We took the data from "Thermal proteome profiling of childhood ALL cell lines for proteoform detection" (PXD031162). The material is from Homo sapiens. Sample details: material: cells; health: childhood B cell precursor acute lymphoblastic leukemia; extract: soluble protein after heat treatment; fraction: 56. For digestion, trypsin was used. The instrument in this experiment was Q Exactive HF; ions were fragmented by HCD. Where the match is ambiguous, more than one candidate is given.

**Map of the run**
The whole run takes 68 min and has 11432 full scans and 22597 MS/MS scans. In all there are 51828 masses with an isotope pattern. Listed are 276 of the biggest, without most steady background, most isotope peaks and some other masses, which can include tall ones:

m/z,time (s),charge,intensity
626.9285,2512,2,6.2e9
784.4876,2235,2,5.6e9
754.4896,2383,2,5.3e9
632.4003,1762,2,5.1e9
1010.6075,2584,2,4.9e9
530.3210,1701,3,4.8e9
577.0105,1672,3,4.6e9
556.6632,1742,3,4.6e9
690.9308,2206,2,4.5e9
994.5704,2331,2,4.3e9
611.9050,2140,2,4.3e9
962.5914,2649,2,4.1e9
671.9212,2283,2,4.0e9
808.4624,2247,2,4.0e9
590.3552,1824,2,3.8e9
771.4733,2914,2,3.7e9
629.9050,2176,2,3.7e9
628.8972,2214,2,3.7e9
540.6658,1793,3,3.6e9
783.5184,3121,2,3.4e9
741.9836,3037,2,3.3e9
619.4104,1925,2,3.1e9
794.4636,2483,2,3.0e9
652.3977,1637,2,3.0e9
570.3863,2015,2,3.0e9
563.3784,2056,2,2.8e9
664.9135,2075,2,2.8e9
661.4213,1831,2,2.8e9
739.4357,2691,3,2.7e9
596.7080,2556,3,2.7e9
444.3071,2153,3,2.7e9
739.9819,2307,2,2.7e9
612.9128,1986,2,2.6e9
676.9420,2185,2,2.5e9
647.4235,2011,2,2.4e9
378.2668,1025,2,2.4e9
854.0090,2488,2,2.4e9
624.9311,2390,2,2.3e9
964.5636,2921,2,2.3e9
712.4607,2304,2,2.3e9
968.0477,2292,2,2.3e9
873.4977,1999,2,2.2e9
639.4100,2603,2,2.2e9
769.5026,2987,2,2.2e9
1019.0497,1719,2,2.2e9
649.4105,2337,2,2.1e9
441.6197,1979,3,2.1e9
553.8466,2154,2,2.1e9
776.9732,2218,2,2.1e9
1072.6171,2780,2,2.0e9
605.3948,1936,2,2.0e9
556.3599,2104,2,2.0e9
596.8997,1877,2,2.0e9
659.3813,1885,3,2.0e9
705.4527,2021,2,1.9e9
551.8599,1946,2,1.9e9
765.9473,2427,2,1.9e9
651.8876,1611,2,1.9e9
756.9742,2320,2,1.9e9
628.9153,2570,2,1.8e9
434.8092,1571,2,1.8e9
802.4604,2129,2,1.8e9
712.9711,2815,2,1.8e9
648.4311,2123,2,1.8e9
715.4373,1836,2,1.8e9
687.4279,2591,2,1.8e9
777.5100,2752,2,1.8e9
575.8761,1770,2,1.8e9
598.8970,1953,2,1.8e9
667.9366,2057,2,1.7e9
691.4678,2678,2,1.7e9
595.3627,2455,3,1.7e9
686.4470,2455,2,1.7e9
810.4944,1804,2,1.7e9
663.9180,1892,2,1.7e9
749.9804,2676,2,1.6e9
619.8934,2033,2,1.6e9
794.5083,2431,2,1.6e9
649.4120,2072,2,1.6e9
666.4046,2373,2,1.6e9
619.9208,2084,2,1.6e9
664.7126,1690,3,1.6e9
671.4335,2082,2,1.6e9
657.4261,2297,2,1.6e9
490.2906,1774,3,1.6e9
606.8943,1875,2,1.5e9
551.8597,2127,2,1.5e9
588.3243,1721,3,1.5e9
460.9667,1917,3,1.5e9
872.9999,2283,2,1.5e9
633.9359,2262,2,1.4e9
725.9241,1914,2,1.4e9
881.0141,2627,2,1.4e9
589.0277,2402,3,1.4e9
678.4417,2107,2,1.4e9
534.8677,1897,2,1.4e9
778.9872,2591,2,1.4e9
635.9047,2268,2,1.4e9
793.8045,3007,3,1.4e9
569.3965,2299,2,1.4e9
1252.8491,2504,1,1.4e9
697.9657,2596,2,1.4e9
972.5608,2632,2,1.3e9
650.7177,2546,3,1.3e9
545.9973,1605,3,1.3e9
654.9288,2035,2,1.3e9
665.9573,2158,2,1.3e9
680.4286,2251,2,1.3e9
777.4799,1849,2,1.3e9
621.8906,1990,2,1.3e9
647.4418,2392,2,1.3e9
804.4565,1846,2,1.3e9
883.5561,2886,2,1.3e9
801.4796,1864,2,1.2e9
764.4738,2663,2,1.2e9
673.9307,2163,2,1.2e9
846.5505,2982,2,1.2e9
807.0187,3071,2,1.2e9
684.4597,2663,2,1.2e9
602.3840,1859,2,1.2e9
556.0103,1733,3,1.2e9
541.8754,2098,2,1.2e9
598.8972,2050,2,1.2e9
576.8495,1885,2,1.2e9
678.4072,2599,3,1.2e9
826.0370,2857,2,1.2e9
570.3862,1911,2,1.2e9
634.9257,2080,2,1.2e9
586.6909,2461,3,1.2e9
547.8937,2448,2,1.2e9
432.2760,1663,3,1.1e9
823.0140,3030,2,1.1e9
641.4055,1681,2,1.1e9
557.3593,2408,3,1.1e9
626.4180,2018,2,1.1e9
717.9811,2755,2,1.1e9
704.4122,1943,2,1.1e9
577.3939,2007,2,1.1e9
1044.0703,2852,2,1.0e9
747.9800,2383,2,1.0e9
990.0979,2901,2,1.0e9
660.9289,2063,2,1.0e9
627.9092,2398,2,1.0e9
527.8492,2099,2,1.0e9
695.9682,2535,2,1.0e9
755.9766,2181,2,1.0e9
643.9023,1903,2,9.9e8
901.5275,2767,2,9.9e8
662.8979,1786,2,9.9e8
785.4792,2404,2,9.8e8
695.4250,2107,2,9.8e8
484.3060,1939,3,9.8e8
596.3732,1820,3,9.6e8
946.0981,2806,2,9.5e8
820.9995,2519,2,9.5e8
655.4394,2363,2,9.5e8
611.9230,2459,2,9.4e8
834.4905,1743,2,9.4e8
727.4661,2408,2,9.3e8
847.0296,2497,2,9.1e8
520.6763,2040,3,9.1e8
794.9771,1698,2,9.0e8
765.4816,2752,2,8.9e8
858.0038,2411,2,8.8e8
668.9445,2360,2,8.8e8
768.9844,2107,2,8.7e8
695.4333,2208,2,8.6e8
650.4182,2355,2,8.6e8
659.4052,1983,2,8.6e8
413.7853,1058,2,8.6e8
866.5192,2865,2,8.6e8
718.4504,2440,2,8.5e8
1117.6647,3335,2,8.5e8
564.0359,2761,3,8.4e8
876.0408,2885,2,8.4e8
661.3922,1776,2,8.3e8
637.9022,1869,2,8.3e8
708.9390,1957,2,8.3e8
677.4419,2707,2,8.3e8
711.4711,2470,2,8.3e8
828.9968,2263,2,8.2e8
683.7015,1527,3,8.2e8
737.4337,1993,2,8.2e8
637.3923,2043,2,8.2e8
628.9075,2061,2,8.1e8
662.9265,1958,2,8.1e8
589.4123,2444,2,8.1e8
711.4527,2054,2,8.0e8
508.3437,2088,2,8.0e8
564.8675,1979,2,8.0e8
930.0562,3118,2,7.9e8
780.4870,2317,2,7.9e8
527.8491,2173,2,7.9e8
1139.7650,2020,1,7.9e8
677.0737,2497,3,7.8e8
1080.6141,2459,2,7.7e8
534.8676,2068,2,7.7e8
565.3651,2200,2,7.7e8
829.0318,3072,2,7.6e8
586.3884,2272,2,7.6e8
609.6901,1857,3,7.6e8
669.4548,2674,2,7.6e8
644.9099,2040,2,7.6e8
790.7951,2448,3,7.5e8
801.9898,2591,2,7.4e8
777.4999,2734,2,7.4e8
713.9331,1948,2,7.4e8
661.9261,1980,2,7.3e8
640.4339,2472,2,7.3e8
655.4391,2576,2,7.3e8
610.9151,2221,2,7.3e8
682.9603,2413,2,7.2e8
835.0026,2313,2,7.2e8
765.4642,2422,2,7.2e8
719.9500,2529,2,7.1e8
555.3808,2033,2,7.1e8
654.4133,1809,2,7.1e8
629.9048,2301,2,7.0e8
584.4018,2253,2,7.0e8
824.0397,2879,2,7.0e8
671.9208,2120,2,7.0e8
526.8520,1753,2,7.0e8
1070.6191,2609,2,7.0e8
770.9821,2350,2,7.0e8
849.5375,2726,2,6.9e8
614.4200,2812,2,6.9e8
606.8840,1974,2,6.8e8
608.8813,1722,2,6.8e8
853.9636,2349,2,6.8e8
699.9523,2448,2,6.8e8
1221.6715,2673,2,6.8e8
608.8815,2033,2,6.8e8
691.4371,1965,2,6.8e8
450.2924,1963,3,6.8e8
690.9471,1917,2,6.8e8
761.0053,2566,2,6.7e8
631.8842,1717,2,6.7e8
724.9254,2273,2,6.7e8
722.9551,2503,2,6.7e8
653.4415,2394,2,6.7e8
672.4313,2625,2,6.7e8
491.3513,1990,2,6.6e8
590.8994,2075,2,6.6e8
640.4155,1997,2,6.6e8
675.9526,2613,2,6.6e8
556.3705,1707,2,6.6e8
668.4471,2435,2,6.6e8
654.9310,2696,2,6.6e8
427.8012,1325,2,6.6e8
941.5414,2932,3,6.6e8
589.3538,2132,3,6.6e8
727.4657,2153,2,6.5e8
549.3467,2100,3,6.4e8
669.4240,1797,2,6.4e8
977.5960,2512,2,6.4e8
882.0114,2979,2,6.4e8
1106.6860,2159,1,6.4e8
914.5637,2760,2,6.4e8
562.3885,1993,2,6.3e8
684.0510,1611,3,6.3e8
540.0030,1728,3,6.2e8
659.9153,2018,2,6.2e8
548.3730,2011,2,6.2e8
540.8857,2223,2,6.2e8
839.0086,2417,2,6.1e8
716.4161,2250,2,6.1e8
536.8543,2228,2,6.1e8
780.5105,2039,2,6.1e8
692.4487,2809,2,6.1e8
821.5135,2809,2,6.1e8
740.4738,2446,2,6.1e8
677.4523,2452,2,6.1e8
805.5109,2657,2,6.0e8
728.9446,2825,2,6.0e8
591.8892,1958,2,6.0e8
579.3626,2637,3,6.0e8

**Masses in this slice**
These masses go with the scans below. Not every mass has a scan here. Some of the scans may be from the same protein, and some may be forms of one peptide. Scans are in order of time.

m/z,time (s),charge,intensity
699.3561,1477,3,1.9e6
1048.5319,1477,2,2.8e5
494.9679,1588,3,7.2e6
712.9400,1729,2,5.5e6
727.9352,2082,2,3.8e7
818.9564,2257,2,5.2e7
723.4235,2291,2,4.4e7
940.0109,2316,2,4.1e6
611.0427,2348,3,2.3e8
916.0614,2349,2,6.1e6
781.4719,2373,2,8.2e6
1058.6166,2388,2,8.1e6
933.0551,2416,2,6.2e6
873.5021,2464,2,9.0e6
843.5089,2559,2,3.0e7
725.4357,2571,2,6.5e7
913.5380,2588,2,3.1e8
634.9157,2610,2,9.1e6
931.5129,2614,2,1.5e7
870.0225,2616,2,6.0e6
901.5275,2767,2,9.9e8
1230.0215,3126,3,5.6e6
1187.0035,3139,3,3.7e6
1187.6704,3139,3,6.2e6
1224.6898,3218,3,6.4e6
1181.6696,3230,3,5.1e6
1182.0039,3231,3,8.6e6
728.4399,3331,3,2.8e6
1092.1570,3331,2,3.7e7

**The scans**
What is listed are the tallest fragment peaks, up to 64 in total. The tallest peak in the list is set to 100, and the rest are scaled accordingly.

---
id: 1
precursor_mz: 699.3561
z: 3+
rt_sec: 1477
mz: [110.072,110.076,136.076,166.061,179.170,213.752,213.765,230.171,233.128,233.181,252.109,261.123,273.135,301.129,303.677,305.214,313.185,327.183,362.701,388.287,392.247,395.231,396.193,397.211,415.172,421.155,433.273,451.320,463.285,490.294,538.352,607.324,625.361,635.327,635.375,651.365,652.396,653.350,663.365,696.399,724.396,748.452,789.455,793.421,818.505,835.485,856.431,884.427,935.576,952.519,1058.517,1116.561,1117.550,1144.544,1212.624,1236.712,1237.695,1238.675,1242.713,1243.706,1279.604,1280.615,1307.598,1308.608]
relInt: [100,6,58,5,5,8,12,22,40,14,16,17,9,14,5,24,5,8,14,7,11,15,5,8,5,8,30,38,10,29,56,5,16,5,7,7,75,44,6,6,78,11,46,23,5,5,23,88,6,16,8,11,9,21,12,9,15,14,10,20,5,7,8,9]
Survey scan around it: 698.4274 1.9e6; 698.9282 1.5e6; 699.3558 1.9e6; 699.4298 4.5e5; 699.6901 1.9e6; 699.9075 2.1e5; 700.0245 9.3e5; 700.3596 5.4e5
Best candidate: [TMTpro]-QGYAC[Carbamidomethyl]PYYHNSK[TMTpro], 99%
Protein: RING finger protein unkempt homolog (UNK, Q9C0B0)
Matched peaks: Imm-H (110.072), Imm-Y (136.076), internal PY-CO (233.128), internal HN (252.109), internal PY (261.123), internal YH-CO (273.135), internal YH (301.129), cleaved tag (305.214), y4(2+) (395.231), internal YHN (415.172), internal C[Carbamidomethyl]PY (421.155), b1 (433.273), y1 (451.320), b2 (490.294), y2 (538.352), a3 (625.361), y3 (652.396), a4 (696.399), b4 (724.396), y4 (789.455), a5 (856.431), b5 (884.427), y5 (952.519), b7 (1144.544), y7 (1212.624), a8 (1279.604), a8+i (1280.615), b8 (1307.598), b8+i (1308.608)

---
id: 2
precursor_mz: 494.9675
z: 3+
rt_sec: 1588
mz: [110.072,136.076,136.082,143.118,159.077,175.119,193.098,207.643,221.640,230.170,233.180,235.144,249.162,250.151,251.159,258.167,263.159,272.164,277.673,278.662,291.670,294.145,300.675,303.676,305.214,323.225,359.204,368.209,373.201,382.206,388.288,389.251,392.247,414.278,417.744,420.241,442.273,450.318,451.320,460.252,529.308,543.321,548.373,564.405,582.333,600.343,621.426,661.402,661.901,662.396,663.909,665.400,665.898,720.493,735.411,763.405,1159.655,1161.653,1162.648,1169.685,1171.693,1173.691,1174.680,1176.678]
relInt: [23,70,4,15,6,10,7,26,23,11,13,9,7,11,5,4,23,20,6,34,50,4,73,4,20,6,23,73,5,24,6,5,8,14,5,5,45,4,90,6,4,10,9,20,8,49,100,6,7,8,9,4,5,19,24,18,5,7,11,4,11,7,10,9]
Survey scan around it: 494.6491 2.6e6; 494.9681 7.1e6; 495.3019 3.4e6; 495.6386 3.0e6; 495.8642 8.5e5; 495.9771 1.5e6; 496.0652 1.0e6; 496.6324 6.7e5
Best candidate: [TMTpro]-HTGYVGLK[TMTpro], 99%
Protein: Ubiquitin carboxyl-terminal hydrolase 7 (USP7, Q93009)
Matched peaks: Imm-H (110.072), Imm-Y (136.076), internal TG (159.077), b1(2+) (221.640), b2-H2O(2+) (263.159), b2(2+) (272.164), b3-H2O(2+) (291.670), b3(2+) (300.675), cleaved tag (305.214), b4-H2O(2+) (373.201), b4(2+) (382.206), a1 (414.278), b1 (442.273), y1 (451.320), b6(2+) (460.252), b2 (543.321), y2 (564.405), b3-H2O (582.333), b3 (600.343), y3 (621.426), y4 (720.493), a4 (735.411), b4 (763.405)

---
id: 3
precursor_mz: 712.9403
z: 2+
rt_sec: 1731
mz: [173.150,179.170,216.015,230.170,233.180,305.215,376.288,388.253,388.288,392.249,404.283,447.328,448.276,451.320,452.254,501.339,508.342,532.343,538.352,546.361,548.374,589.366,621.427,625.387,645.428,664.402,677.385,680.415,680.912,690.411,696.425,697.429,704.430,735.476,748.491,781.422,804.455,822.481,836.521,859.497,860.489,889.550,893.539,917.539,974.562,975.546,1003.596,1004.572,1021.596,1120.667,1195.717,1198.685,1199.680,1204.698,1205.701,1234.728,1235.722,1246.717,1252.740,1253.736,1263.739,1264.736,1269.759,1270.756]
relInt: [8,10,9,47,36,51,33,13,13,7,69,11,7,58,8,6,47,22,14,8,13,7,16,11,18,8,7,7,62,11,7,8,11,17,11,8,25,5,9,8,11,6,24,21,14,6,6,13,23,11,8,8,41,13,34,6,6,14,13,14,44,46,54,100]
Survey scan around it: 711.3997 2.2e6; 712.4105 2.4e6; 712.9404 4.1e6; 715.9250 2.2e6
Best candidate: [TMTpro]-VQGTNLGK[TMTpro], 99%
Protein: Ribosomal protein S6 kinase beta-2 (RPS6KB2, Q9UBS0)
Matched peaks: cleaved tag (305.215), a1 (376.288), b1 (404.283), y1 (451.320), y2 (508.342), b2 (532.343), b3 (589.366), y3 (621.427), b4 (690.411), parent-NH3(2+) (704.430), y4 (735.476), b5 (804.455), y5 (836.521), a6 (889.550), y6 (893.539), b6 (917.539), b7 (974.562), y7-H2O (1003.596), y7-NH3 (1004.572), y7 (1021.596)

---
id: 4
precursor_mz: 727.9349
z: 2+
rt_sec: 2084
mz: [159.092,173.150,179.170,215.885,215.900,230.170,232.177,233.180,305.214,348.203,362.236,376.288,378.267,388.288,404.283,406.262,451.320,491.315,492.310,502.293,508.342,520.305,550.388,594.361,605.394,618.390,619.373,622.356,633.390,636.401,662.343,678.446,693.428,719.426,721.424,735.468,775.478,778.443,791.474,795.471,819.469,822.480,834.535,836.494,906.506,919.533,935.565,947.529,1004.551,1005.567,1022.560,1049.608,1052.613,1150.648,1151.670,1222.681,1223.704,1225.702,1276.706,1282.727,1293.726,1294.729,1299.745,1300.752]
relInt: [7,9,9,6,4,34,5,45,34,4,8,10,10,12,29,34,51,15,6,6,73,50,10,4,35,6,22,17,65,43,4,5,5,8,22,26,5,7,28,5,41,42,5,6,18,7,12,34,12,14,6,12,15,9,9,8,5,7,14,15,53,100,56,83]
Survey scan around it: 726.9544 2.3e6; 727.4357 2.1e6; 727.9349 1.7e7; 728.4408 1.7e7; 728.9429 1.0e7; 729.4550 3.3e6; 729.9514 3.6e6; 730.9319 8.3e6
Best candidate: [TMTpro]-TNLWQGK[TMTpro], 99%
Protein: Inactive C-alpha-formylglycine-generating enzyme 2 (SUMF2, Q8NBJ7)
Matched peaks: Imm-W (159.092), cleaved tag (305.214), a1 (378.267), b1 (406.262), y1 (451.320), y2-NH3 (491.315), a2 (492.310), b2-H2O (502.293), y2 (508.342), b2 (520.305), a3 (605.394), y3-H2O (618.390), y3-NH3 (619.373), b3 (633.390), y3 (636.401), parent-NH3(2+) (719.426), a4 (791.474), b4 (819.469), y4 (822.480), a5 (919.533), y5 (935.565), b5 (947.529), b6 (1004.551), y6 (1049.608)
Probable co-eluting peptide: [TMTpro]-VSMVGQVK[TMTpro], 2+, precursor 728.45. Ions: y2 (550.388), b3 (622.356), y3 (678.446), b4 (721.424), y4 (735.468), b5 (778.443), y5 (834.535), b6 (906.506), b7 (1005.567), y7 (1052.613)

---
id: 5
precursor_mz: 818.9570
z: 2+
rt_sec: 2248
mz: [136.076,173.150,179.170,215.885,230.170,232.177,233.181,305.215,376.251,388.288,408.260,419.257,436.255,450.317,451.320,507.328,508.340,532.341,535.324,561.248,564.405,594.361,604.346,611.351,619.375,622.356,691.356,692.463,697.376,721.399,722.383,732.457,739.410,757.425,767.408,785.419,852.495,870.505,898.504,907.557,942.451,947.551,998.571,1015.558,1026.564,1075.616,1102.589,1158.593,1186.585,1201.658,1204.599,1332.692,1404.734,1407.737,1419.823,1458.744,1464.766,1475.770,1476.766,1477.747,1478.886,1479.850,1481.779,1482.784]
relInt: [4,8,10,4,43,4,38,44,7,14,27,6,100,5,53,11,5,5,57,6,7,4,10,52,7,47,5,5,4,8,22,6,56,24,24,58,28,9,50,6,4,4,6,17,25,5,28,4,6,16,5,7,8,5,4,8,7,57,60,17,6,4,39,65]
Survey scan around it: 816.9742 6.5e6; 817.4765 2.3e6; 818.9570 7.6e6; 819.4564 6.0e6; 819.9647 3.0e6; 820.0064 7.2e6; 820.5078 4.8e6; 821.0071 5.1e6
Best candidate: [TMTpro]-MVSYIQC[Carbamidomethyl]K[TMTpro], 99%
Protein: Ubiquitin carboxyl-terminal hydrolase 7 (USP7, Q93009)
Matched peaks: Imm-Y (136.076), cleaved tag (305.215), a1 (408.260), b1 (436.255), y1 (451.320), a2 (507.328), b2 (535.324), a3 (594.361), b3-H2O (604.346), y2 (611.351), b3 (622.356), y3-H2O (721.399), y3-NH3 (722.383), y3 (739.410), a4 (757.425), b4-H2O (767.408), b4 (785.419), y4 (852.495), a5 (870.505), b5 (898.504), a6 (998.571), y5 (1015.558), b6 (1026.564), y6 (1102.589), a7 (1158.593), b7 (1186.585), y7 (1201.658)

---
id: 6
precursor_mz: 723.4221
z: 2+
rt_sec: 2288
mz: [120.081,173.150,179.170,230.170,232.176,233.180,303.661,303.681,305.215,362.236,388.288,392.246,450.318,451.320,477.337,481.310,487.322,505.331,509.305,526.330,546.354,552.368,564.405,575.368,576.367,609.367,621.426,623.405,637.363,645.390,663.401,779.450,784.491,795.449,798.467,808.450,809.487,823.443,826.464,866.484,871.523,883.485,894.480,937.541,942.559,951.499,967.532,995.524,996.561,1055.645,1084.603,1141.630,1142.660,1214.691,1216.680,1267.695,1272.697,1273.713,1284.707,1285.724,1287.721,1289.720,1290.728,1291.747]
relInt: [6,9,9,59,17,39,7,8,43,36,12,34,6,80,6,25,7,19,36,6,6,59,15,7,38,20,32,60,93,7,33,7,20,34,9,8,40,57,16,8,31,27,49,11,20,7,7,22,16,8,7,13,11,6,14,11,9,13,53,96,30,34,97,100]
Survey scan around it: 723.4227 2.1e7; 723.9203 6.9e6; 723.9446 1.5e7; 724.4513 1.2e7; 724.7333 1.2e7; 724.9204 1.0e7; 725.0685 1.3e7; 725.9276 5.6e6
Best candidate: [TMTpro]-GFQWATK[TMTpro], 99%
Protein: Elongation factor 2 (EEF2, P13639)
Matched peaks: Imm-F (120.081), cleaved tag (305.215), b1 (362.236), y1 (451.320), a2 (481.310), b2 (509.305), y2 (552.368), a3 (609.367), y3 (623.405), b3 (637.363), a4 (795.449), y4 (809.487), b4 (823.443), a5 (866.484), b5 (894.480), y5 (937.541), a6 (967.532), b6 (995.524), y6 (1084.603)

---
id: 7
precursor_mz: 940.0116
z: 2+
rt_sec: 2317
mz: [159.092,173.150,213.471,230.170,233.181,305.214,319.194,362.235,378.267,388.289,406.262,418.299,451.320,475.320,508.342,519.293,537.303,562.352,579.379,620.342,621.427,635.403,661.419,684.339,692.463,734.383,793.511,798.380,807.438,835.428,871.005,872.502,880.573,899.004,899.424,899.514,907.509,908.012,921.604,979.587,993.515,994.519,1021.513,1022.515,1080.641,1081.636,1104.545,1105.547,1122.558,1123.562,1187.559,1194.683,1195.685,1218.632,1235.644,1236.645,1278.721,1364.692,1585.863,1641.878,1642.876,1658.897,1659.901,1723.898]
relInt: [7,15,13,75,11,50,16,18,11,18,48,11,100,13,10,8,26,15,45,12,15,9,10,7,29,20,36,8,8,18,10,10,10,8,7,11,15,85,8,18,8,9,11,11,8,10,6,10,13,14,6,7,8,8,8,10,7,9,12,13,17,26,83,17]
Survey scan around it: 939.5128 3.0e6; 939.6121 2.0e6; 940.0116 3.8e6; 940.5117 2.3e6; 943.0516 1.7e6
Best candidate: [TMTpro]-TMM[Oxidation]NTWTLQK[TMTpro] via the M+1 peak, 99%
Protein: Endoplasmic reticulum aminopeptidase 1 (ERAP1, Q9NZ08)
Matched peaks: Imm-W (159.092), cleaved tag (305.214), a1 (378.267), b1 (406.262), y1 (451.320), b2-H2O (519.293), b2 (537.303), y2-NH3 (562.352), y2 (579.379), b3-CH4SO (620.342), b3 (684.339), y3 (692.463), b4-CH4SO (734.383), y4 (793.511), b4 (798.380), b5-CH4SO (835.428), b5 (899.424), parent-CH4SO(2+) (907.509), parent-CH4SO(2+)+i (908.012), y5 (979.587), b6-CH4SO (1021.513), b6-CH4SO+i (1022.515), y6 (1080.641), y6+i (1081.636), b7-CH4SO (1122.558), b7-CH4SO+i (1123.562), y7 (1194.683), y7+i (1195.685), b8-CH4SO (1235.644), b8-CH4SO+i (1236.645)

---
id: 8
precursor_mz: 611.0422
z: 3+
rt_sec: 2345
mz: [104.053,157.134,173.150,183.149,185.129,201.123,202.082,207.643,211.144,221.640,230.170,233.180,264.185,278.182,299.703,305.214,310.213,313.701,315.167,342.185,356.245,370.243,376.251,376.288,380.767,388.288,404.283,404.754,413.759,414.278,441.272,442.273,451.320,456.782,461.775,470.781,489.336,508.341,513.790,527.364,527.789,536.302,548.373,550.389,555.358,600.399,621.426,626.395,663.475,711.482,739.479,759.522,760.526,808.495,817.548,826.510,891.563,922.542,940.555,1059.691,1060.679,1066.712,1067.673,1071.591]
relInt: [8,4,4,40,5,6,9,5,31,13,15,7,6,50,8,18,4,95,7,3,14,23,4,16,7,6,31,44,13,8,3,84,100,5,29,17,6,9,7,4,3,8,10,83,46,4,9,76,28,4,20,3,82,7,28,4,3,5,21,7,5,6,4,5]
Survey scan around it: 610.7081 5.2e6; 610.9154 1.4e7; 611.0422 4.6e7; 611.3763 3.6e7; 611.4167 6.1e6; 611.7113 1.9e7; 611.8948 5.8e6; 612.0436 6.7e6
Best candidate: [TMTpro]-HLAISNMPLVK[TMTpro], 99%
Protein: Endoplasmic reticulum aminopeptidase 1 (ERAP1, Q9NZ08)
Matched peaks: Imm-M (104.053), internal LA-CO (157.134), internal PL-CO (183.149), internal LA (185.129), internal IS (201.123), internal SN (202.082), internal PL (211.144), b1(2+) (221.640), b2(2+) (278.182), cleaved tag (305.214), internal PLV (310.213), b3(2+) (313.701), internal ISN (315.167), internal MPL (342.185), b4(2+) (370.243), y4(2+) (380.767), b5-H2O(2+) (404.754), b5(2+) (413.759), a1 (414.278), b1 (442.273), y1 (451.320), b6-H2O(2+) (461.775), b6(2+) (470.781), a2 (527.364), b7-NH3(2+) (527.789), b7(2+) (536.302), y2 (550.389), b2 (555.358), b3 (626.395), y3 (663.475), a4 (711.482), b4 (739.479), y4 (760.526), b5-H2O (808.495), b5 (826.510), y5 (891.563), b6-H2O (922.542), b6 (940.555), b7 (1071.591)

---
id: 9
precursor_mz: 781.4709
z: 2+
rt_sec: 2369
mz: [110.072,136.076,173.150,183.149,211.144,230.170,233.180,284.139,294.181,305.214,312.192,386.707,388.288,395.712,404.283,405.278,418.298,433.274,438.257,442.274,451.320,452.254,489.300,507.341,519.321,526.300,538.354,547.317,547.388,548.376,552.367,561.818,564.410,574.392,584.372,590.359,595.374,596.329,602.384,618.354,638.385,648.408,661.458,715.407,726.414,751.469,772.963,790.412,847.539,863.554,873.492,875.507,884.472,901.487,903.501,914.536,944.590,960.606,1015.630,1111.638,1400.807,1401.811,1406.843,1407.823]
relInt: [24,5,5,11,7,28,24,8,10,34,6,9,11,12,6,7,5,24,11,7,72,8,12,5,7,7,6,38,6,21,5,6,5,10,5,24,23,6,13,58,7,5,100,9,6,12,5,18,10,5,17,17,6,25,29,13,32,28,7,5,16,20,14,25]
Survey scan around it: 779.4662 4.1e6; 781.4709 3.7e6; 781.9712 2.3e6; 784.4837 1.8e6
Best candidate: [TMTpro]-QNAPWPLK[TMTpro], 99%
Protein: Unconventional myosin-IXb (MYO9B, Q13459)
Matched peaks: internal PL-CO (183.149), internal PL (211.144), internal PW (284.139), cleaved tag (305.214), a1 (405.278), b1 (433.274), y1 (451.320), a2 (519.321), b2 (547.317), y2 (564.410), a3 (590.359), b3 (618.354), y3 (661.458), b4 (715.407), parent-NH3(2+) (772.963), y4 (847.539), a5 (873.492), b5 (901.487), y5 (944.590), y6 (1015.630)

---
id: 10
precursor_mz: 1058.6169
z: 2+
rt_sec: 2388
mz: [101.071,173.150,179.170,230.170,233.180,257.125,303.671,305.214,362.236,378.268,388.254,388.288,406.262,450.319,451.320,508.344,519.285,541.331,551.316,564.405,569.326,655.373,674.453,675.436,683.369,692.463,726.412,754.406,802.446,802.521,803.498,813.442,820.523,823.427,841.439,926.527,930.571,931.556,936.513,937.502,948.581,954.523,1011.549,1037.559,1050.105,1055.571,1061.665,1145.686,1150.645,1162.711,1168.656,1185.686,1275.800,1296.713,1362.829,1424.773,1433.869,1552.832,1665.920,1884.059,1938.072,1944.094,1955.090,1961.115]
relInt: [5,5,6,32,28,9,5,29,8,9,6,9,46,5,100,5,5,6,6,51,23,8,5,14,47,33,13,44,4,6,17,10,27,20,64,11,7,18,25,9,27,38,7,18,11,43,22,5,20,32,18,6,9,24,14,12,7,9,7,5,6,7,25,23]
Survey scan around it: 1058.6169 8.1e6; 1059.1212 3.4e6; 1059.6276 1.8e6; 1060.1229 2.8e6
Best candidate: [TMTpro]-TYNASITLQQQLK[TMTpro], 99%
Protein: DNA topoisomerase 1 (TOP1, P11387)
Matched peaks: Imm-Q (101.071), internal QQ (257.125), cleaved tag (305.214), a1 (378.268), b1 (406.262), y1 (451.320), a2 (541.331), b2-H2O (551.316), y2 (564.405), b2 (569.326), a3 (655.373), y3-H2O (674.453), y3-NH3 (675.436), b3 (683.369), y3 (692.463), a4 (726.412), b4 (754.406), y4-NH3 (803.498), a5 (813.442), y4 (820.523), b5-H2O (823.427), b5 (841.439), a6 (926.527), y5-NH3 (931.556), b6-H2O (936.513), b6-NH3 (937.502), y5 (948.581), b6 (954.523), b7-H2O (1037.559), parent-NH3(2+) (1050.105), b7 (1055.571), y6 (1061.665), y7-NH3 (1145.686), b8-H2O (1150.645), y7 (1162.711), b8 (1168.656), y8 (1275.800), b9 (1296.713), y9 (1362.829), b10 (1424.773), y10 (1433.869), b11 (1552.832), b12 (1665.920)

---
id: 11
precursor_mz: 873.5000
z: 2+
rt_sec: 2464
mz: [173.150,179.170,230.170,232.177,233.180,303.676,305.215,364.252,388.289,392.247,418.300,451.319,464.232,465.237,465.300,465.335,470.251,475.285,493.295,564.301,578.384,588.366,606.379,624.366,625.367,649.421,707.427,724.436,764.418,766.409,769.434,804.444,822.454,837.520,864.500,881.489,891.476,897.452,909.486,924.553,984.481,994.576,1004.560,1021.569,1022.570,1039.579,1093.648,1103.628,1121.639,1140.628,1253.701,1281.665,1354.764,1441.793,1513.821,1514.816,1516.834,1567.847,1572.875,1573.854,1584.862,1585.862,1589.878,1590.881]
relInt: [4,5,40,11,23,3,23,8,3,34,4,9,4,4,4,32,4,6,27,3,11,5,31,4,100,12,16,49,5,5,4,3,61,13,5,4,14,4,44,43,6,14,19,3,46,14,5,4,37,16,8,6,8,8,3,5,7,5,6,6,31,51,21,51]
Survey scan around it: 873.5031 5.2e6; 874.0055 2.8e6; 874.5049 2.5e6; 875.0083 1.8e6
Best candidate: [TMTpro]-STLTDSLVC[Propionamide]K[TMTpro], 90%
Protein: Elongation factor 2 (EEF2, P13639)
Matched peaks: cleaved tag (305.215), a1 (364.252), b1 (392.247), y1 (451.319), a2 (465.300), b2-H2O (475.285), b2 (493.295), a3 (578.384), b3-H2O (588.366), b3 (606.379), y2 (625.367), b4 (707.427), y3 (724.436), b5-H2O (804.444), b5 (822.454), y4 (837.520), parent-H2O(2+) (864.500), a6 (881.489), b6-H2O (891.476), b6 (909.486), y5 (924.553), a7 (994.576), b7-H2O (1004.560), y6-H2O (1021.569), b7 (1022.570), y6 (1039.579), a8 (1093.648), b8-H2O (1103.628), b8 (1121.639), y7 (1140.628), y8 (1253.701), y9 (1354.764)

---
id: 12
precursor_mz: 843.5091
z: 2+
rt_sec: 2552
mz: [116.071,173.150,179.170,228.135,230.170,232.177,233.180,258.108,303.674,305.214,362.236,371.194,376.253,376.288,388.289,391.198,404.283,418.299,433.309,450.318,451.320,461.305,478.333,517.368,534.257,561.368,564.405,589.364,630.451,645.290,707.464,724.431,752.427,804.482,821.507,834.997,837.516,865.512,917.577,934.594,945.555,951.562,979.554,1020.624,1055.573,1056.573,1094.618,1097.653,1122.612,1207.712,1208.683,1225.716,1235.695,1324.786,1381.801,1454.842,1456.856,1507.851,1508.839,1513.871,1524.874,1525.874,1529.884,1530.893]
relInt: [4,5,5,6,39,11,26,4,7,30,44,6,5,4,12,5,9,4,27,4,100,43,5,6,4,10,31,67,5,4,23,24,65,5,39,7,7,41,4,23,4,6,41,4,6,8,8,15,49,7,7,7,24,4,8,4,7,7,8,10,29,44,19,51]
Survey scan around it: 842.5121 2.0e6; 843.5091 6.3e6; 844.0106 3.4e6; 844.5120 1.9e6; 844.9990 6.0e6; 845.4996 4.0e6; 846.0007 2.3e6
Best candidate: [TMTpro]-GVQYLNE[Methyl]IK[TMTpro], 90%
Protein: Elongation factor 2 (EEF2, P13639)
Matched peaks: internal VQ (228.135), internal NE[Methyl] (258.108), cleaved tag (305.214), b1 (362.236), internal LNE[Methyl] (371.194), internal VQY (391.198), a2 (433.309), y1 (451.320), b2 (461.305), internal YLNE[Methyl] (534.257), a3 (561.368), y2 (564.405), b3 (589.364), y3 (707.464), a4 (724.431), b4 (752.427), y4-NH3 (804.482), y4 (821.507), parent-NH3(2+) (834.997), a5 (837.516), b5 (865.512), y5 (934.594), a6 (951.562), b6 (979.554), a7 (1094.618), y6 (1097.653), b7 (1122.612), y7-H2O (1207.712), y7-NH3 (1208.683), y7 (1225.716), b8 (1235.695), y8 (1324.786)

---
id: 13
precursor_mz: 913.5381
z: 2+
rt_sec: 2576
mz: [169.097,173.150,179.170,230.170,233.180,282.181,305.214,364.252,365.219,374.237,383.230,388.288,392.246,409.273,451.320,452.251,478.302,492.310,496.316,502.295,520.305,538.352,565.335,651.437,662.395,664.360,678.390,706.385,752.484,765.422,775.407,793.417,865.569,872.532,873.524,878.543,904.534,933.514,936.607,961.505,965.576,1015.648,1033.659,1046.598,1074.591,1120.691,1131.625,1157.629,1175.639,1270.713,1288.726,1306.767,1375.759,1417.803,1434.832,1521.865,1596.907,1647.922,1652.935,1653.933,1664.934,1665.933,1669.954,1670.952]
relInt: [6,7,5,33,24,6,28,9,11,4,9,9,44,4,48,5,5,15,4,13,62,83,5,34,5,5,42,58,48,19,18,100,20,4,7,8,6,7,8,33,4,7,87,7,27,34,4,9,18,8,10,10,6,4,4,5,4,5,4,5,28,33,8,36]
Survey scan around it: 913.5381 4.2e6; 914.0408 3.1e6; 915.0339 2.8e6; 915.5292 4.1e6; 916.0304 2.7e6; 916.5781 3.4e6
Best candidate: [TMTpro]-SQWSPALTISK[TMTpro], 99%
Protein: Ubiquitin-conjugating enzyme E2 D2 (UBE2D2, P62837) (or a close relative)
Matched peaks: internal PA (169.097), internal PAL (282.181), cleaved tag (305.214), a1 (364.252), internal PALT (383.230), b1 (392.246), y1 (451.320), a2 (492.310), internal PALTI (496.316), b2-H2O (502.295), b2 (520.305), y2 (538.352), y3 (651.437), a3 (678.390), b3 (706.385), y4 (752.484), a4 (765.422), b4-H2O (775.407), b4 (793.417), y5 (865.569), parent-H2O(2+) (904.534), a6 (933.514), y6 (936.607), b6 (961.505), y7-H2O (1015.648), y7 (1033.659), a7 (1046.598), b7 (1074.591), y8 (1120.691), b8-H2O (1157.629), b8 (1175.639), b9-H2O (1270.713), b9 (1288.726), y9 (1306.767), b10 (1375.759), y10-NH3 (1417.803), y10 (1434.832)

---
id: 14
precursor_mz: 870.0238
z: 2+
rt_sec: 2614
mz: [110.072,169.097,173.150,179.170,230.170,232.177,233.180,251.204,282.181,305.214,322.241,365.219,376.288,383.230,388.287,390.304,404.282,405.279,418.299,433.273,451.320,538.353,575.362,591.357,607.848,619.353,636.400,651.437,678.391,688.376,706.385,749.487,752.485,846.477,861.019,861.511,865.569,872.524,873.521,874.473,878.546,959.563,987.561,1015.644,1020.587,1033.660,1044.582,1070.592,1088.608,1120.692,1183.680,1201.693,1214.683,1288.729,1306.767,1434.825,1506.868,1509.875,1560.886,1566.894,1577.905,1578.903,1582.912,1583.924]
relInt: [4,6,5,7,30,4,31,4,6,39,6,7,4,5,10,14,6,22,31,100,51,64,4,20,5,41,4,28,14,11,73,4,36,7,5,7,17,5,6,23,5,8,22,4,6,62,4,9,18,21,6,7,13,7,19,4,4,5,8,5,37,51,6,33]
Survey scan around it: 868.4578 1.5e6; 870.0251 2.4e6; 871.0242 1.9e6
Compared with scan 13, this peptide measures about 87.03 Da lighter. Recurring here: scan 13's y1, y2, y3, y4, y5, y7, y8 and y9. Moved by the same mass: scan 13's b2 to 433.273 (b1 here), b3 to 619.353 (b2 here), b4 to 706.385 (b3 here), b6 to 874.473 (b5 here), b7 to 987.561 (b6 here).
Best candidate: [TMTpro]-QWSPALTISK[TMTpro], 99%
Protein: Ubiquitin-conjugating enzyme E2 D2 (UBE2D2, P62837) (or a close relative)
Matched peaks: internal PA (169.097), internal PAL (282.181), cleaved tag (305.214), internal PALT (383.230), a1 (405.279), b1 (433.273), y1 (451.320), y2 (538.353), a2 (591.357), b2 (619.353), y3 (651.437), a3 (678.391), b3-H2O (688.376), b3 (706.385), y4 (752.485), a5 (846.477), parent-H2O(2+) (861.019), parent-NH3(2+) (861.511), y5 (865.569), b5 (874.473), a6 (959.563), b6 (987.561), y7-H2O (1015.644), y7 (1033.660), b7-H2O (1070.592), b7 (1088.608), y8 (1120.692), b8-H2O (1183.680), b8 (1201.693), b9 (1288.729), y9 (1306.767)

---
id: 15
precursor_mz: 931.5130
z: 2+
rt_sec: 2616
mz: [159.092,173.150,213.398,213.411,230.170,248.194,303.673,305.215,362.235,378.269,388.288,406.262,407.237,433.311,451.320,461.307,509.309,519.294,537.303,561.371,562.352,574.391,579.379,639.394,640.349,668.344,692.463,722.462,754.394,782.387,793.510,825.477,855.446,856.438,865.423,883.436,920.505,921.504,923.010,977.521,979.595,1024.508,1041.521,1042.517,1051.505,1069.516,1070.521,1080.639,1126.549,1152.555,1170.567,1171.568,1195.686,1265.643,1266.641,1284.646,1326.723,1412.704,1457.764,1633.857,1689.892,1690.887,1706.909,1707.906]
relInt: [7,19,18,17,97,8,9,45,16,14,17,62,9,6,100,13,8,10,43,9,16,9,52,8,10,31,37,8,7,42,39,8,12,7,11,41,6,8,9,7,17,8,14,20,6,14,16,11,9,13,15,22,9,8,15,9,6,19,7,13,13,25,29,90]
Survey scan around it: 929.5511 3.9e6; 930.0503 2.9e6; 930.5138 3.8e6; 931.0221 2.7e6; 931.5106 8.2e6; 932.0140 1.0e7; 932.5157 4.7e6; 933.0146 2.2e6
Best candidate: [TMTpro]-TMMNTWTLQK[TMTpro], 99%
Protein: Endoplasmic reticulum aminopeptidase 1 (ERAP1, Q9NZ08)
Matched peaks: Imm-W (159.092), cleaved tag (305.215), a1 (378.269), b1 (406.262), y1-H2O (433.311), y1 (451.320), a2 (509.309), b2-H2O (519.294), b2 (537.303), y2-H2O (561.371), y2-NH3 (562.352), y2 (579.379), a3 (640.349), b3 (668.344), y3 (692.463), a4 (754.394), b4 (782.387), y4 (793.510), a5 (855.446), b5-H2O (865.423), b5 (883.436), y5 (979.595), a6 (1041.521), b6-H2O (1051.505), b6 (1069.516), b6+i (1070.521), y6 (1080.639), b7-H2O (1152.555), b7 (1170.567), b8-H2O (1265.643)

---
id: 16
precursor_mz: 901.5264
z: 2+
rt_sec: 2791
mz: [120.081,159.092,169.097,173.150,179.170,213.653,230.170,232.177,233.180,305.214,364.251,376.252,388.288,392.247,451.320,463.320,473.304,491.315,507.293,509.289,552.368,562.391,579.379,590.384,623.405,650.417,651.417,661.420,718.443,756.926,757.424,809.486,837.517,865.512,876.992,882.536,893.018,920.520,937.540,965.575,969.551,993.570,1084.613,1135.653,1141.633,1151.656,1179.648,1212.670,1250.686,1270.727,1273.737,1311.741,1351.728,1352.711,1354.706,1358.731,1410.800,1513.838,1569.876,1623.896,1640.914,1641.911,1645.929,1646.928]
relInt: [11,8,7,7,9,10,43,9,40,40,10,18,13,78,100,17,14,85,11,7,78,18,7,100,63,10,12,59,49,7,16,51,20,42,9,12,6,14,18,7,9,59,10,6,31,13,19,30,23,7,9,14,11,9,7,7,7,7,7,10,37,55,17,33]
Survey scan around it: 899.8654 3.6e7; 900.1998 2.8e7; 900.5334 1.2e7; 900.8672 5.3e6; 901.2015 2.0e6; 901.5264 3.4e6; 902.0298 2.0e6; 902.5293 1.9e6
Relative to scan 6, the neutral mass is about 356.21 Da heavier. The peaks in common include that scan's y1, y2, y3, y4, y5 and y6. Shifted by that mass: scan 6's b1 to 718.443 (b5 here), b2 to 865.512 (b6 here), b3 to 993.570 (b7 here), b4 to 1179.648 (b8 here), b5 to 1250.686 (b9 here).
Best candidate: [TMTpro]-SVVAGFQWATK[TMTpro], 99%
Protein: Elongation factor 2 (EEF2, P13639)
Matched peaks: Imm-F (120.081), Imm-W (159.092), cleaved tag (305.214), a1 (364.251), b1 (392.247), y1 (451.320), a2 (463.320), b2-H2O (473.304), b2 (491.315), y2 (552.368), a3 (562.391), b3 (590.384), y3 (623.405), b4 (661.420), b5 (718.443), y4 (809.486), a6 (837.517), b6 (865.512), parent-NH3(2+) (893.018), y5-NH3 (920.520), y5 (937.540), a7 (965.575), b7 (993.570), y6 (1084.613), y7 (1141.633), a8 (1151.656), b8 (1179.648), y8 (1212.670), b9 (1250.686), y9 (1311.741), b10 (1351.728), y10 (1410.800)

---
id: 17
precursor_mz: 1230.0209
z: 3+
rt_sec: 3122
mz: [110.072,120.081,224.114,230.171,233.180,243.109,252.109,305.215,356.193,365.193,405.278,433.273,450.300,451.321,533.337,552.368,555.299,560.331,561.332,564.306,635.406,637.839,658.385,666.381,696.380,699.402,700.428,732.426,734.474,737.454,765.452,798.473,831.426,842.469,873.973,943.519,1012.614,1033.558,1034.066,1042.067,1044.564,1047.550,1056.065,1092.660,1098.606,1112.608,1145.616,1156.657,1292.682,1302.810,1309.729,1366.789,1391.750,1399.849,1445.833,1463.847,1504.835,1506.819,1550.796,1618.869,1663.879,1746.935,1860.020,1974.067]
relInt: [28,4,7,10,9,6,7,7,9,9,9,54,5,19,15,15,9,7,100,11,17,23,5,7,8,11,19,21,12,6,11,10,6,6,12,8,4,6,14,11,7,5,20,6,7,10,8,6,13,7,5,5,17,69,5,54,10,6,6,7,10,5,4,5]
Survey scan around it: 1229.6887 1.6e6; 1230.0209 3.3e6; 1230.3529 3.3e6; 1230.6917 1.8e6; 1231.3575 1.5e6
Best candidate: [TMTpro]-QQPPSTTTFVLNQINHLPPLGSTIVM[Oxidation]TK[TMTpro] via the M+1 peak, 99%
Protein: Protein strawberry notch homolog 1 (SBNO1, A3KN83)
Matched peaks: Imm-H (110.072), Imm-F (120.081), internal NH-CO (224.114), internal NQ (243.109), internal NH (252.109), cleaved tag (305.215), internal LNQ (356.193), internal INH (365.193), a1 (405.278), b1 (433.273), y1 (451.321), a2 (533.337), y2 (552.368), b2 (561.332), y3-CH4SO (635.406), b3 (658.385), y3 (699.402), y11-CH4SO(2+) (700.428), y11(2+) (732.426), y4-CH4SO (734.474), y4 (798.473), b5 (842.469), b6 (943.519), b7 (1044.564), b16-NH3(2+) (1047.550), b16(2+) (1056.065), y8-CH4SO (1092.660), b17(2+) (1112.608), b8 (1145.616), y8 (1156.657), b9 (1292.682), y10 (1366.789), b10 (1391.750), y11-CH4SO (1399.849), y11-H2O (1445.833), y11 (1463.847), b11 (1504.835), y25-NH3(2+) (1506.819), b12 (1618.869), b13 (1746.935), b14 (1860.020), b15 (1974.067)

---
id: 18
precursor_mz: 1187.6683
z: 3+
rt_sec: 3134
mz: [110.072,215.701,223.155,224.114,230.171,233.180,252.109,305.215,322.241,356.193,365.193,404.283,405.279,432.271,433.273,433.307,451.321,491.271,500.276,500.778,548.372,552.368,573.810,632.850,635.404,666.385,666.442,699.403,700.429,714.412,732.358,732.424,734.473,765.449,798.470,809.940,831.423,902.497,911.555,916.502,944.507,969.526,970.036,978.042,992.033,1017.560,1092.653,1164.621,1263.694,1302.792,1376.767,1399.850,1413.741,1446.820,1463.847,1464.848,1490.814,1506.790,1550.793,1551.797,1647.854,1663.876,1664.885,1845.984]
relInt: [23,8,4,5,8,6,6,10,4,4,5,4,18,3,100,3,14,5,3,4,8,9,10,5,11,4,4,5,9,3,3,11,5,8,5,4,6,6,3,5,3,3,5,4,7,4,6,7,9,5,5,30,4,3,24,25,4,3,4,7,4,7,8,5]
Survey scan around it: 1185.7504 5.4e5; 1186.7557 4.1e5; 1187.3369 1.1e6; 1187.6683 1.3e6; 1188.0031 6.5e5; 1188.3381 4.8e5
Best candidate: [TMTpro]-QPPSTTTFVLNQINHLPPLGSTIVM[Oxidation]TK[TMTpro] via the M+2 peak, 99%
Protein: Protein strawberry notch homolog 1 (SBNO1, A3KN83)
Matched peaks: Imm-H (110.072), internal NH-CO (224.114), internal NH (252.109), cleaved tag (305.215), internal LNQ (356.193), internal INH (365.193), a1 (405.279), b1 (433.273), y1-H2O (433.307), y1 (451.321), y2 (552.368), y3-CH4SO (635.404), y3 (699.403), y11-CH4SO(2+) (700.429), b4 (714.412), y11(2+) (732.424), y4-CH4SO (734.473), y4 (798.470), y5 (911.555), b6 (916.502), b15(2+) (992.033), b7 (1017.560), y8-CH4SO (1092.653), b8 (1164.621), b9 (1263.694), y10-CH4SO (1302.792), b10 (1376.767), y11-CH4SO (1399.850), y11-NH3 (1446.820), y11 (1463.847), y11+i (1464.848), b11 (1490.814), b14 (1845.984)

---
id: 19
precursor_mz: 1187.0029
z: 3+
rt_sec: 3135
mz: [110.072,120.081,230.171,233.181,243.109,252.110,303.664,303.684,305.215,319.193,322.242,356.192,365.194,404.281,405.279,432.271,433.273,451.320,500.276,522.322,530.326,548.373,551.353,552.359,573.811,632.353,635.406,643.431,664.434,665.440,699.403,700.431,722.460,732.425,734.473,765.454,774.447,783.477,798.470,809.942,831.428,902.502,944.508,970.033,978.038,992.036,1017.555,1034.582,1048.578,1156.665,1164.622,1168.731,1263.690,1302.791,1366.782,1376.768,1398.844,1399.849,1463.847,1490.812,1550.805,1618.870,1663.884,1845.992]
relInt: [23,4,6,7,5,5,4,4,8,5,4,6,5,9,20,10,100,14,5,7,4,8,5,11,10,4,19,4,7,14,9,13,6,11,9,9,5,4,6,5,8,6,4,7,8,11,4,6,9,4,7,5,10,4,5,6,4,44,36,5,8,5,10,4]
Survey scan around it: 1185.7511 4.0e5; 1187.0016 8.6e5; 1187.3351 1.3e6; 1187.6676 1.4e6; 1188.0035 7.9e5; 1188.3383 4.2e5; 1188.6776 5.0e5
Best candidate: [TMTpro]-QPPSTTTFVLNQINHLPPLGSTIVM[Oxidation]TK[TMTpro], 99%
Protein: Protein strawberry notch homolog 1 (SBNO1, A3KN83)
Matched peaks: Imm-H (110.072), Imm-F (120.081), internal NQ (243.109), internal NH (252.110), cleaved tag (305.215), internal LNQ (356.192), internal INH (365.194), a1 (405.279), b1 (433.273), y1 (451.320), b2 (530.326), y3-CH4SO (635.406), y3 (699.403), y11-CH4SO(2+) (700.431), y11(2+) (732.425), y4-CH4SO (734.473), y4 (798.470), b15(2+) (992.036), b7 (1017.555), b16(2+) (1048.578), y8 (1156.665), b8 (1164.622), b9 (1263.690), y10-CH4SO (1302.791), y10 (1366.782), b10 (1376.768), y11-CH4SO (1399.849), y11 (1463.847), b11 (1490.812), b12 (1618.870), b14 (1845.992)

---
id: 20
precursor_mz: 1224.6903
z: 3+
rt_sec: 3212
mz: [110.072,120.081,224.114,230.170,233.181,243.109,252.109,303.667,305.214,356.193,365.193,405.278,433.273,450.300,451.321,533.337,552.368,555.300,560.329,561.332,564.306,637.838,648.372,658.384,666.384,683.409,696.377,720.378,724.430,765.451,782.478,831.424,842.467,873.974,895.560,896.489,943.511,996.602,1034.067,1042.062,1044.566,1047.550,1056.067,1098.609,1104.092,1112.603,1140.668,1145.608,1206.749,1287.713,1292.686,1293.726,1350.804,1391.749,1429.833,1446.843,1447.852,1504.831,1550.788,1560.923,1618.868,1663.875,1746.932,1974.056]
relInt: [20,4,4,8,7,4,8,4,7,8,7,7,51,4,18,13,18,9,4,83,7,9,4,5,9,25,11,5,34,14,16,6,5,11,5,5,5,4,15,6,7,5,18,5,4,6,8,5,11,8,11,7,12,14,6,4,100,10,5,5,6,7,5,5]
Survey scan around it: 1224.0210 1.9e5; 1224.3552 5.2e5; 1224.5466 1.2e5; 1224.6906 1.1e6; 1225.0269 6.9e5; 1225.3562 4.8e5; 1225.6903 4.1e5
Best candidate: [TMTpro]-QQPPSTTTFVLNQINHLPPLGSTIVMTK[TMTpro] via the M+1 peak, 99%
Protein: Protein strawberry notch homolog 1 (SBNO1, A3KN83)
Matched peaks: Imm-H (110.072), Imm-F (120.081), internal NH-CO (224.114), internal NQ (243.109), internal NH (252.109), cleaved tag (305.214), internal LNQ (356.193), internal INH (365.193), a1 (405.278), b1 (433.273), y1 (451.321), a2 (533.337), y2 (552.368), b2 (561.332), b3 (658.384), y3-NH3 (666.384), y3 (683.409), y11(2+) (724.430), y4-NH3 (765.451), y4 (782.478), b5 (842.467), y5 (895.560), b6 (943.511), y6 (996.602), b7 (1044.566), b16-NH3(2+) (1047.550), b16(2+) (1056.067), b17-NH3(2+) (1104.092), b17(2+) (1112.603), y8 (1140.668), b8 (1145.608), b9 (1292.686), y10 (1350.804), b10 (1391.749), y11-H2O (1429.833), y11 (1447.852), b11 (1504.831), y12 (1560.923), b12 (1618.868), b13 (1746.932), b15 (1974.056)

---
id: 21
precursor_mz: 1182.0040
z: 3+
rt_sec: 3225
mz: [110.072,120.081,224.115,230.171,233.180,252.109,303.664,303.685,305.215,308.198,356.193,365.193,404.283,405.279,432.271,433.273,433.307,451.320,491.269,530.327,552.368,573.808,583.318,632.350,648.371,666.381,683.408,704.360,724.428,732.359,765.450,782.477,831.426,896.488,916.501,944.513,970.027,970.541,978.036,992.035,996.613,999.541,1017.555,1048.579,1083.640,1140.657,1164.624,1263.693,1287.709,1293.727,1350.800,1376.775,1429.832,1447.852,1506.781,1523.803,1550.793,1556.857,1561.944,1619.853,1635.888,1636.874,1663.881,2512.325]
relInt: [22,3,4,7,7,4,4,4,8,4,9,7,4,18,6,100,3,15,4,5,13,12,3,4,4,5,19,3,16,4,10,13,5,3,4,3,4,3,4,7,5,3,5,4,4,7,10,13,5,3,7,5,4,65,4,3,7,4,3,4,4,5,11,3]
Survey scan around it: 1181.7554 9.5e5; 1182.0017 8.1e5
Best candidate: [TMTpro]-QPPSTTTFVLNQINHLPPLGSTIVMTK[TMTpro] via the M+1 peak, 99%
Protein: Protein strawberry notch homolog 1 (SBNO1, A3KN83)
Matched peaks: Imm-H (110.072), Imm-F (120.081), internal NH-CO (224.115), internal NH (252.109), cleaved tag (305.215), internal LPP (308.198), internal LNQ (356.193), internal INH (365.193), a1 (405.279), b1 (433.273), y1-H2O (433.307), y1 (451.320), b2 (530.327), y2 (552.368), y3-NH3 (666.381), y3 (683.408), y11(2+) (724.428), y4-NH3 (765.450), y4 (782.477), b6 (916.501), b15(2+) (992.035), y6 (996.613), b7-H2O (999.541), b7 (1017.555), b16(2+) (1048.579), y7 (1083.640), y8 (1140.657), b8 (1164.624), b9 (1263.693), y10 (1350.800), b10 (1376.775), y11-H2O (1429.832), y11 (1447.852)

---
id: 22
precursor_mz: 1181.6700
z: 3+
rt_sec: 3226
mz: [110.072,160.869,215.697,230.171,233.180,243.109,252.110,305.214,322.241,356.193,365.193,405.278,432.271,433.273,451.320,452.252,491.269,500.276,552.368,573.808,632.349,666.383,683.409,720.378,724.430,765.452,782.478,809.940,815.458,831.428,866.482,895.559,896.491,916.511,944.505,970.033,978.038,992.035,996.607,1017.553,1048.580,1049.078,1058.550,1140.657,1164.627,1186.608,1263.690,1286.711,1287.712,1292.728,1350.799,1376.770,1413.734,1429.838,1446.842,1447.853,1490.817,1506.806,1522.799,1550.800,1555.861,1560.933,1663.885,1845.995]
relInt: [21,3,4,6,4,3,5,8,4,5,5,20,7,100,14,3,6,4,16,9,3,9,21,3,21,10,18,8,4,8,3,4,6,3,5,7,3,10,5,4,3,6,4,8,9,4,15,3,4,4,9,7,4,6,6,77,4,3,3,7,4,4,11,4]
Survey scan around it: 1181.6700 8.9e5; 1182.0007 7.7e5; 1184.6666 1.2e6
Against scan 19, this peptide measures about 16.00 Da lighter. The peaks in common include scan 19's b8, b9, b10, b11, b14, b15(2+), b16(2+) and y1. Shifted by that mass: scan 19's y3 to 683.409, y4 to 782.478, y8 to 1140.657, y10 to 1350.799, y11 to 1447.853.
Best candidate: [TMTpro]-QPPSTTTFVLNQINHLPPLGSTIVMTK[TMTpro], 99%
Protein: Protein strawberry notch homolog 1 (SBNO1, A3KN83)
Matched peaks: Imm-H (110.072), internal NQ (243.109), internal NH (252.110), cleaved tag (305.214), internal LNQ (356.193), internal INH (365.193), a1 (405.278), b1 (433.273), y1 (451.320), internal PPLGS (452.252), y2 (552.368), y3-NH3 (666.383), y3 (683.409), y11(2+) (724.430), y4-NH3 (765.452), y4 (782.478), b5 (815.458), y5 (895.559), b6 (916.511), b15(2+) (992.035), y6 (996.607), b7 (1017.553), b16(2+) (1048.580), b16(2+)+i (1049.078), y8 (1140.657), b8 (1164.627), b9 (1263.690), y10 (1350.799), b10 (1376.770), y11-H2O (1429.838), y11 (1447.853), b11 (1490.817), y26(2+) (1555.861), y12 (1560.933), b14 (1845.995)

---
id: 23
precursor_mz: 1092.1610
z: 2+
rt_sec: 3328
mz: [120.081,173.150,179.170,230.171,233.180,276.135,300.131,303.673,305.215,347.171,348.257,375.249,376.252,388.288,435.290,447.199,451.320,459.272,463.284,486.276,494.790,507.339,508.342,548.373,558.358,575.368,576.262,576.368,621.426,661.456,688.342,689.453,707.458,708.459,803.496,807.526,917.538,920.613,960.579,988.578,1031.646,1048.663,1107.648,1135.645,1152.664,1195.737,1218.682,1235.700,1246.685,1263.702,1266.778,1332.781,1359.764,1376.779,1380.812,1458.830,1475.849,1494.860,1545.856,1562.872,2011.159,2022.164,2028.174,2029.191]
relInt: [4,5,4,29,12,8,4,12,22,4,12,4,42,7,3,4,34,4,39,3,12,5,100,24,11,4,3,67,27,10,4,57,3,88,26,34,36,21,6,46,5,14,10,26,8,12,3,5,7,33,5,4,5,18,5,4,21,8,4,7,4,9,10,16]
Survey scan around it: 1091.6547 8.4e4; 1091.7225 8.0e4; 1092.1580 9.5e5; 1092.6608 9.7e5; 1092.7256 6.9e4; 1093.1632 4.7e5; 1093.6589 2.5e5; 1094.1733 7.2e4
Best candidate: [TMTpro]-ASLINNAFQLVSIGK[TMTpro], 99%
Protein: Endoplasmic reticulum aminopeptidase 1 (ERAP1, Q9NZ08)
Matched peaks: Imm-F (120.081), internal FQ (276.135), internal NNA (300.131), cleaved tag (305.215), internal AFQ (347.171), a1 (348.257), b1 (376.252), a2 (435.290), internal NNAF (447.199), y1 (451.320), b2 (463.284), y2 (508.342), a3 (548.373), b3-H2O (558.358), b3 (576.368), y3 (621.426), a4 (661.456), b4 (689.453), y4 (708.459), b5 (803.496), y5 (807.526), b6 (917.538), y6 (920.613), a7 (960.579), b7 (988.578), y7-NH3 (1031.646), y7 (1048.663), a8 (1107.648), b8 (1135.645), y8 (1195.737), a9 (1235.700), b9-NH3 (1246.685), b9 (1263.702), y9 (1266.778), b10-NH3 (1359.764), b10 (1376.779), y10 (1380.812), b11-NH3 (1458.830), b11 (1475.849), y11 (1494.860), b12-NH3 (1545.856)

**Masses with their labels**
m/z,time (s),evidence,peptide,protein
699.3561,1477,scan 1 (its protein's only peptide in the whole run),[TMTpro]-QGYAC[Carbamidomethyl]PYYHNSK[TMTpro],UNK (rests on one peptide)
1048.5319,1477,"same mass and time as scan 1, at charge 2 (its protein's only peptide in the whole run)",[TMTpro]-QGYAC[Carbamidomethyl]PYYHNSK[TMTpro],UNK (rests on one peptide)
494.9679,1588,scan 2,[TMTpro]-HTGYVGLK[TMTpro],USP7
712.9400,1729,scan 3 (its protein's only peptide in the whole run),[TMTpro]-VQGTNLGK[TMTpro],RPS6KB2 (rests on one peptide)
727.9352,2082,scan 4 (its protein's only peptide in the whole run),[TMTpro]-TNLWQGK[TMTpro],SUMF2 (rests on one peptide)
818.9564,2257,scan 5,[TMTpro]-MVSYIQC[Carbamidomethyl]K[TMTpro],USP7
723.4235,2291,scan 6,[TMTpro]-GFQWATK[TMTpro],EEF2
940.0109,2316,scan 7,[TMTpro]-TMM[Oxidation]NTWTLQK[TMTpro] via the M+1 peak,ERAP1
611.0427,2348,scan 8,[TMTpro]-HLAISNMPLVK[TMTpro],ERAP1
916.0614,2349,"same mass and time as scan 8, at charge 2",[TMTpro]-HLAISNMPLVK[TMTpro],ERAP1
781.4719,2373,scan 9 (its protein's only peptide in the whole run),[TMTpro]-QNAPWPLK[TMTpro],MYO9B (rests on one peptide)
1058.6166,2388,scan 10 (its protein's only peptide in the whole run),[TMTpro]-TYNASITLQQQLK[TMTpro],TOP1 (rests on one peptide)
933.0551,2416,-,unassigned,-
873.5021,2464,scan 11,[TMTpro]-STLTDSLVC[Propionamide]K[TMTpro],EEF2
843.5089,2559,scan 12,[TMTpro]-GVQYLNE[Methyl]IK[TMTpro],EEF2
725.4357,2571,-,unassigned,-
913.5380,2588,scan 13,[TMTpro]-SQWSPALTISK[TMTpro],UBE2D2 (or a close relative)
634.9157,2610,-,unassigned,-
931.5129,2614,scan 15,[TMTpro]-TMMNTWTLQK[TMTpro],ERAP1
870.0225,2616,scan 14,[TMTpro]-QWSPALTISK[TMTpro],UBE2D2 (or a close relative)
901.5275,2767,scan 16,[TMTpro]-SVVAGFQWATK[TMTpro],EEF2
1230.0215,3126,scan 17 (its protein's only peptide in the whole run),[TMTpro]-QQPPSTTTFVLNQINHLPPLGSTIVM[Oxidation]TK[TMTpro] via the M+1 peak,SBNO1 (rests on one peptide)
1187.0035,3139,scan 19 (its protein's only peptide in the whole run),[TMTpro]-QPPSTTTFVLNQINHLPPLGSTIVM[Oxidation]TK[TMTpro],SBNO1 (rests on one peptide)
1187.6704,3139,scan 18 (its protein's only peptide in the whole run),[TMTpro]-QPPSTTTFVLNQINHLPPLGSTIVM[Oxidation]TK[TMTpro] via the M+2 peak,SBNO1 (rests on one peptide)
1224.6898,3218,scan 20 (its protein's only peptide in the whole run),[TMTpro]-QQPPSTTTFVLNQINHLPPLGSTIVMTK[TMTpro] via the M+1 peak,SBNO1 (rests on one peptide)
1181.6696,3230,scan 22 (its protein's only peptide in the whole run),[TMTpro]-QPPSTTTFVLNQINHLPPLGSTIVMTK[TMTpro],SBNO1 (rests on one peptide)
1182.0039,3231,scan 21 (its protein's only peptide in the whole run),[TMTpro]-QPPSTTTFVLNQINHLPPLGSTIVMTK[TMTpro] via the M+1 peak,SBNO1 (rests on one peptide)
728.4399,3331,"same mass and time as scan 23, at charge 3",[TMTpro]-ASLINNAFQLVSIGK[TMTpro],ERAP1
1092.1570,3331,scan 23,[TMTpro]-ASLINNAFQLVSIGK[TMTpro],ERAP1

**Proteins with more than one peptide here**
- Scans 2 and 5: 2 peptides of Ubiquitin carboxyl-terminal hydrolase 7 (USP7, Q93009). These scans cover residues 210-217 and 328-335 of its 1102 residues.
- Scans 6, 11, 12 and 16: 4 peptides of Elongation factor 2 (EEF2, P13639). These scans cover residues 33-42, 668-676 and 678-688 of its 858 residues.
- Scans 7, 8, 15 and 23: 3 peptides of Endoplasmic reticulum aminopeptidase 1 (ERAP1, Q9NZ08). These scans cover residues 213-223, 519-528 and 637-651 of its 941 residues.
- Scans 13 and 14: 2 peptides of Ubiquitin-conjugating enzyme E2 D2 (UBE2D2, P62837). These scans cover residues 91-101 of its 147 residues. Each could also come from a close relative.
- Scans 17, 18, 19, 20, 21 and 22: 2 peptides of Protein strawberry notch homolog 1 (SBNO1, A3KN83). These scans cover residues 80-107 of its 1393 residues.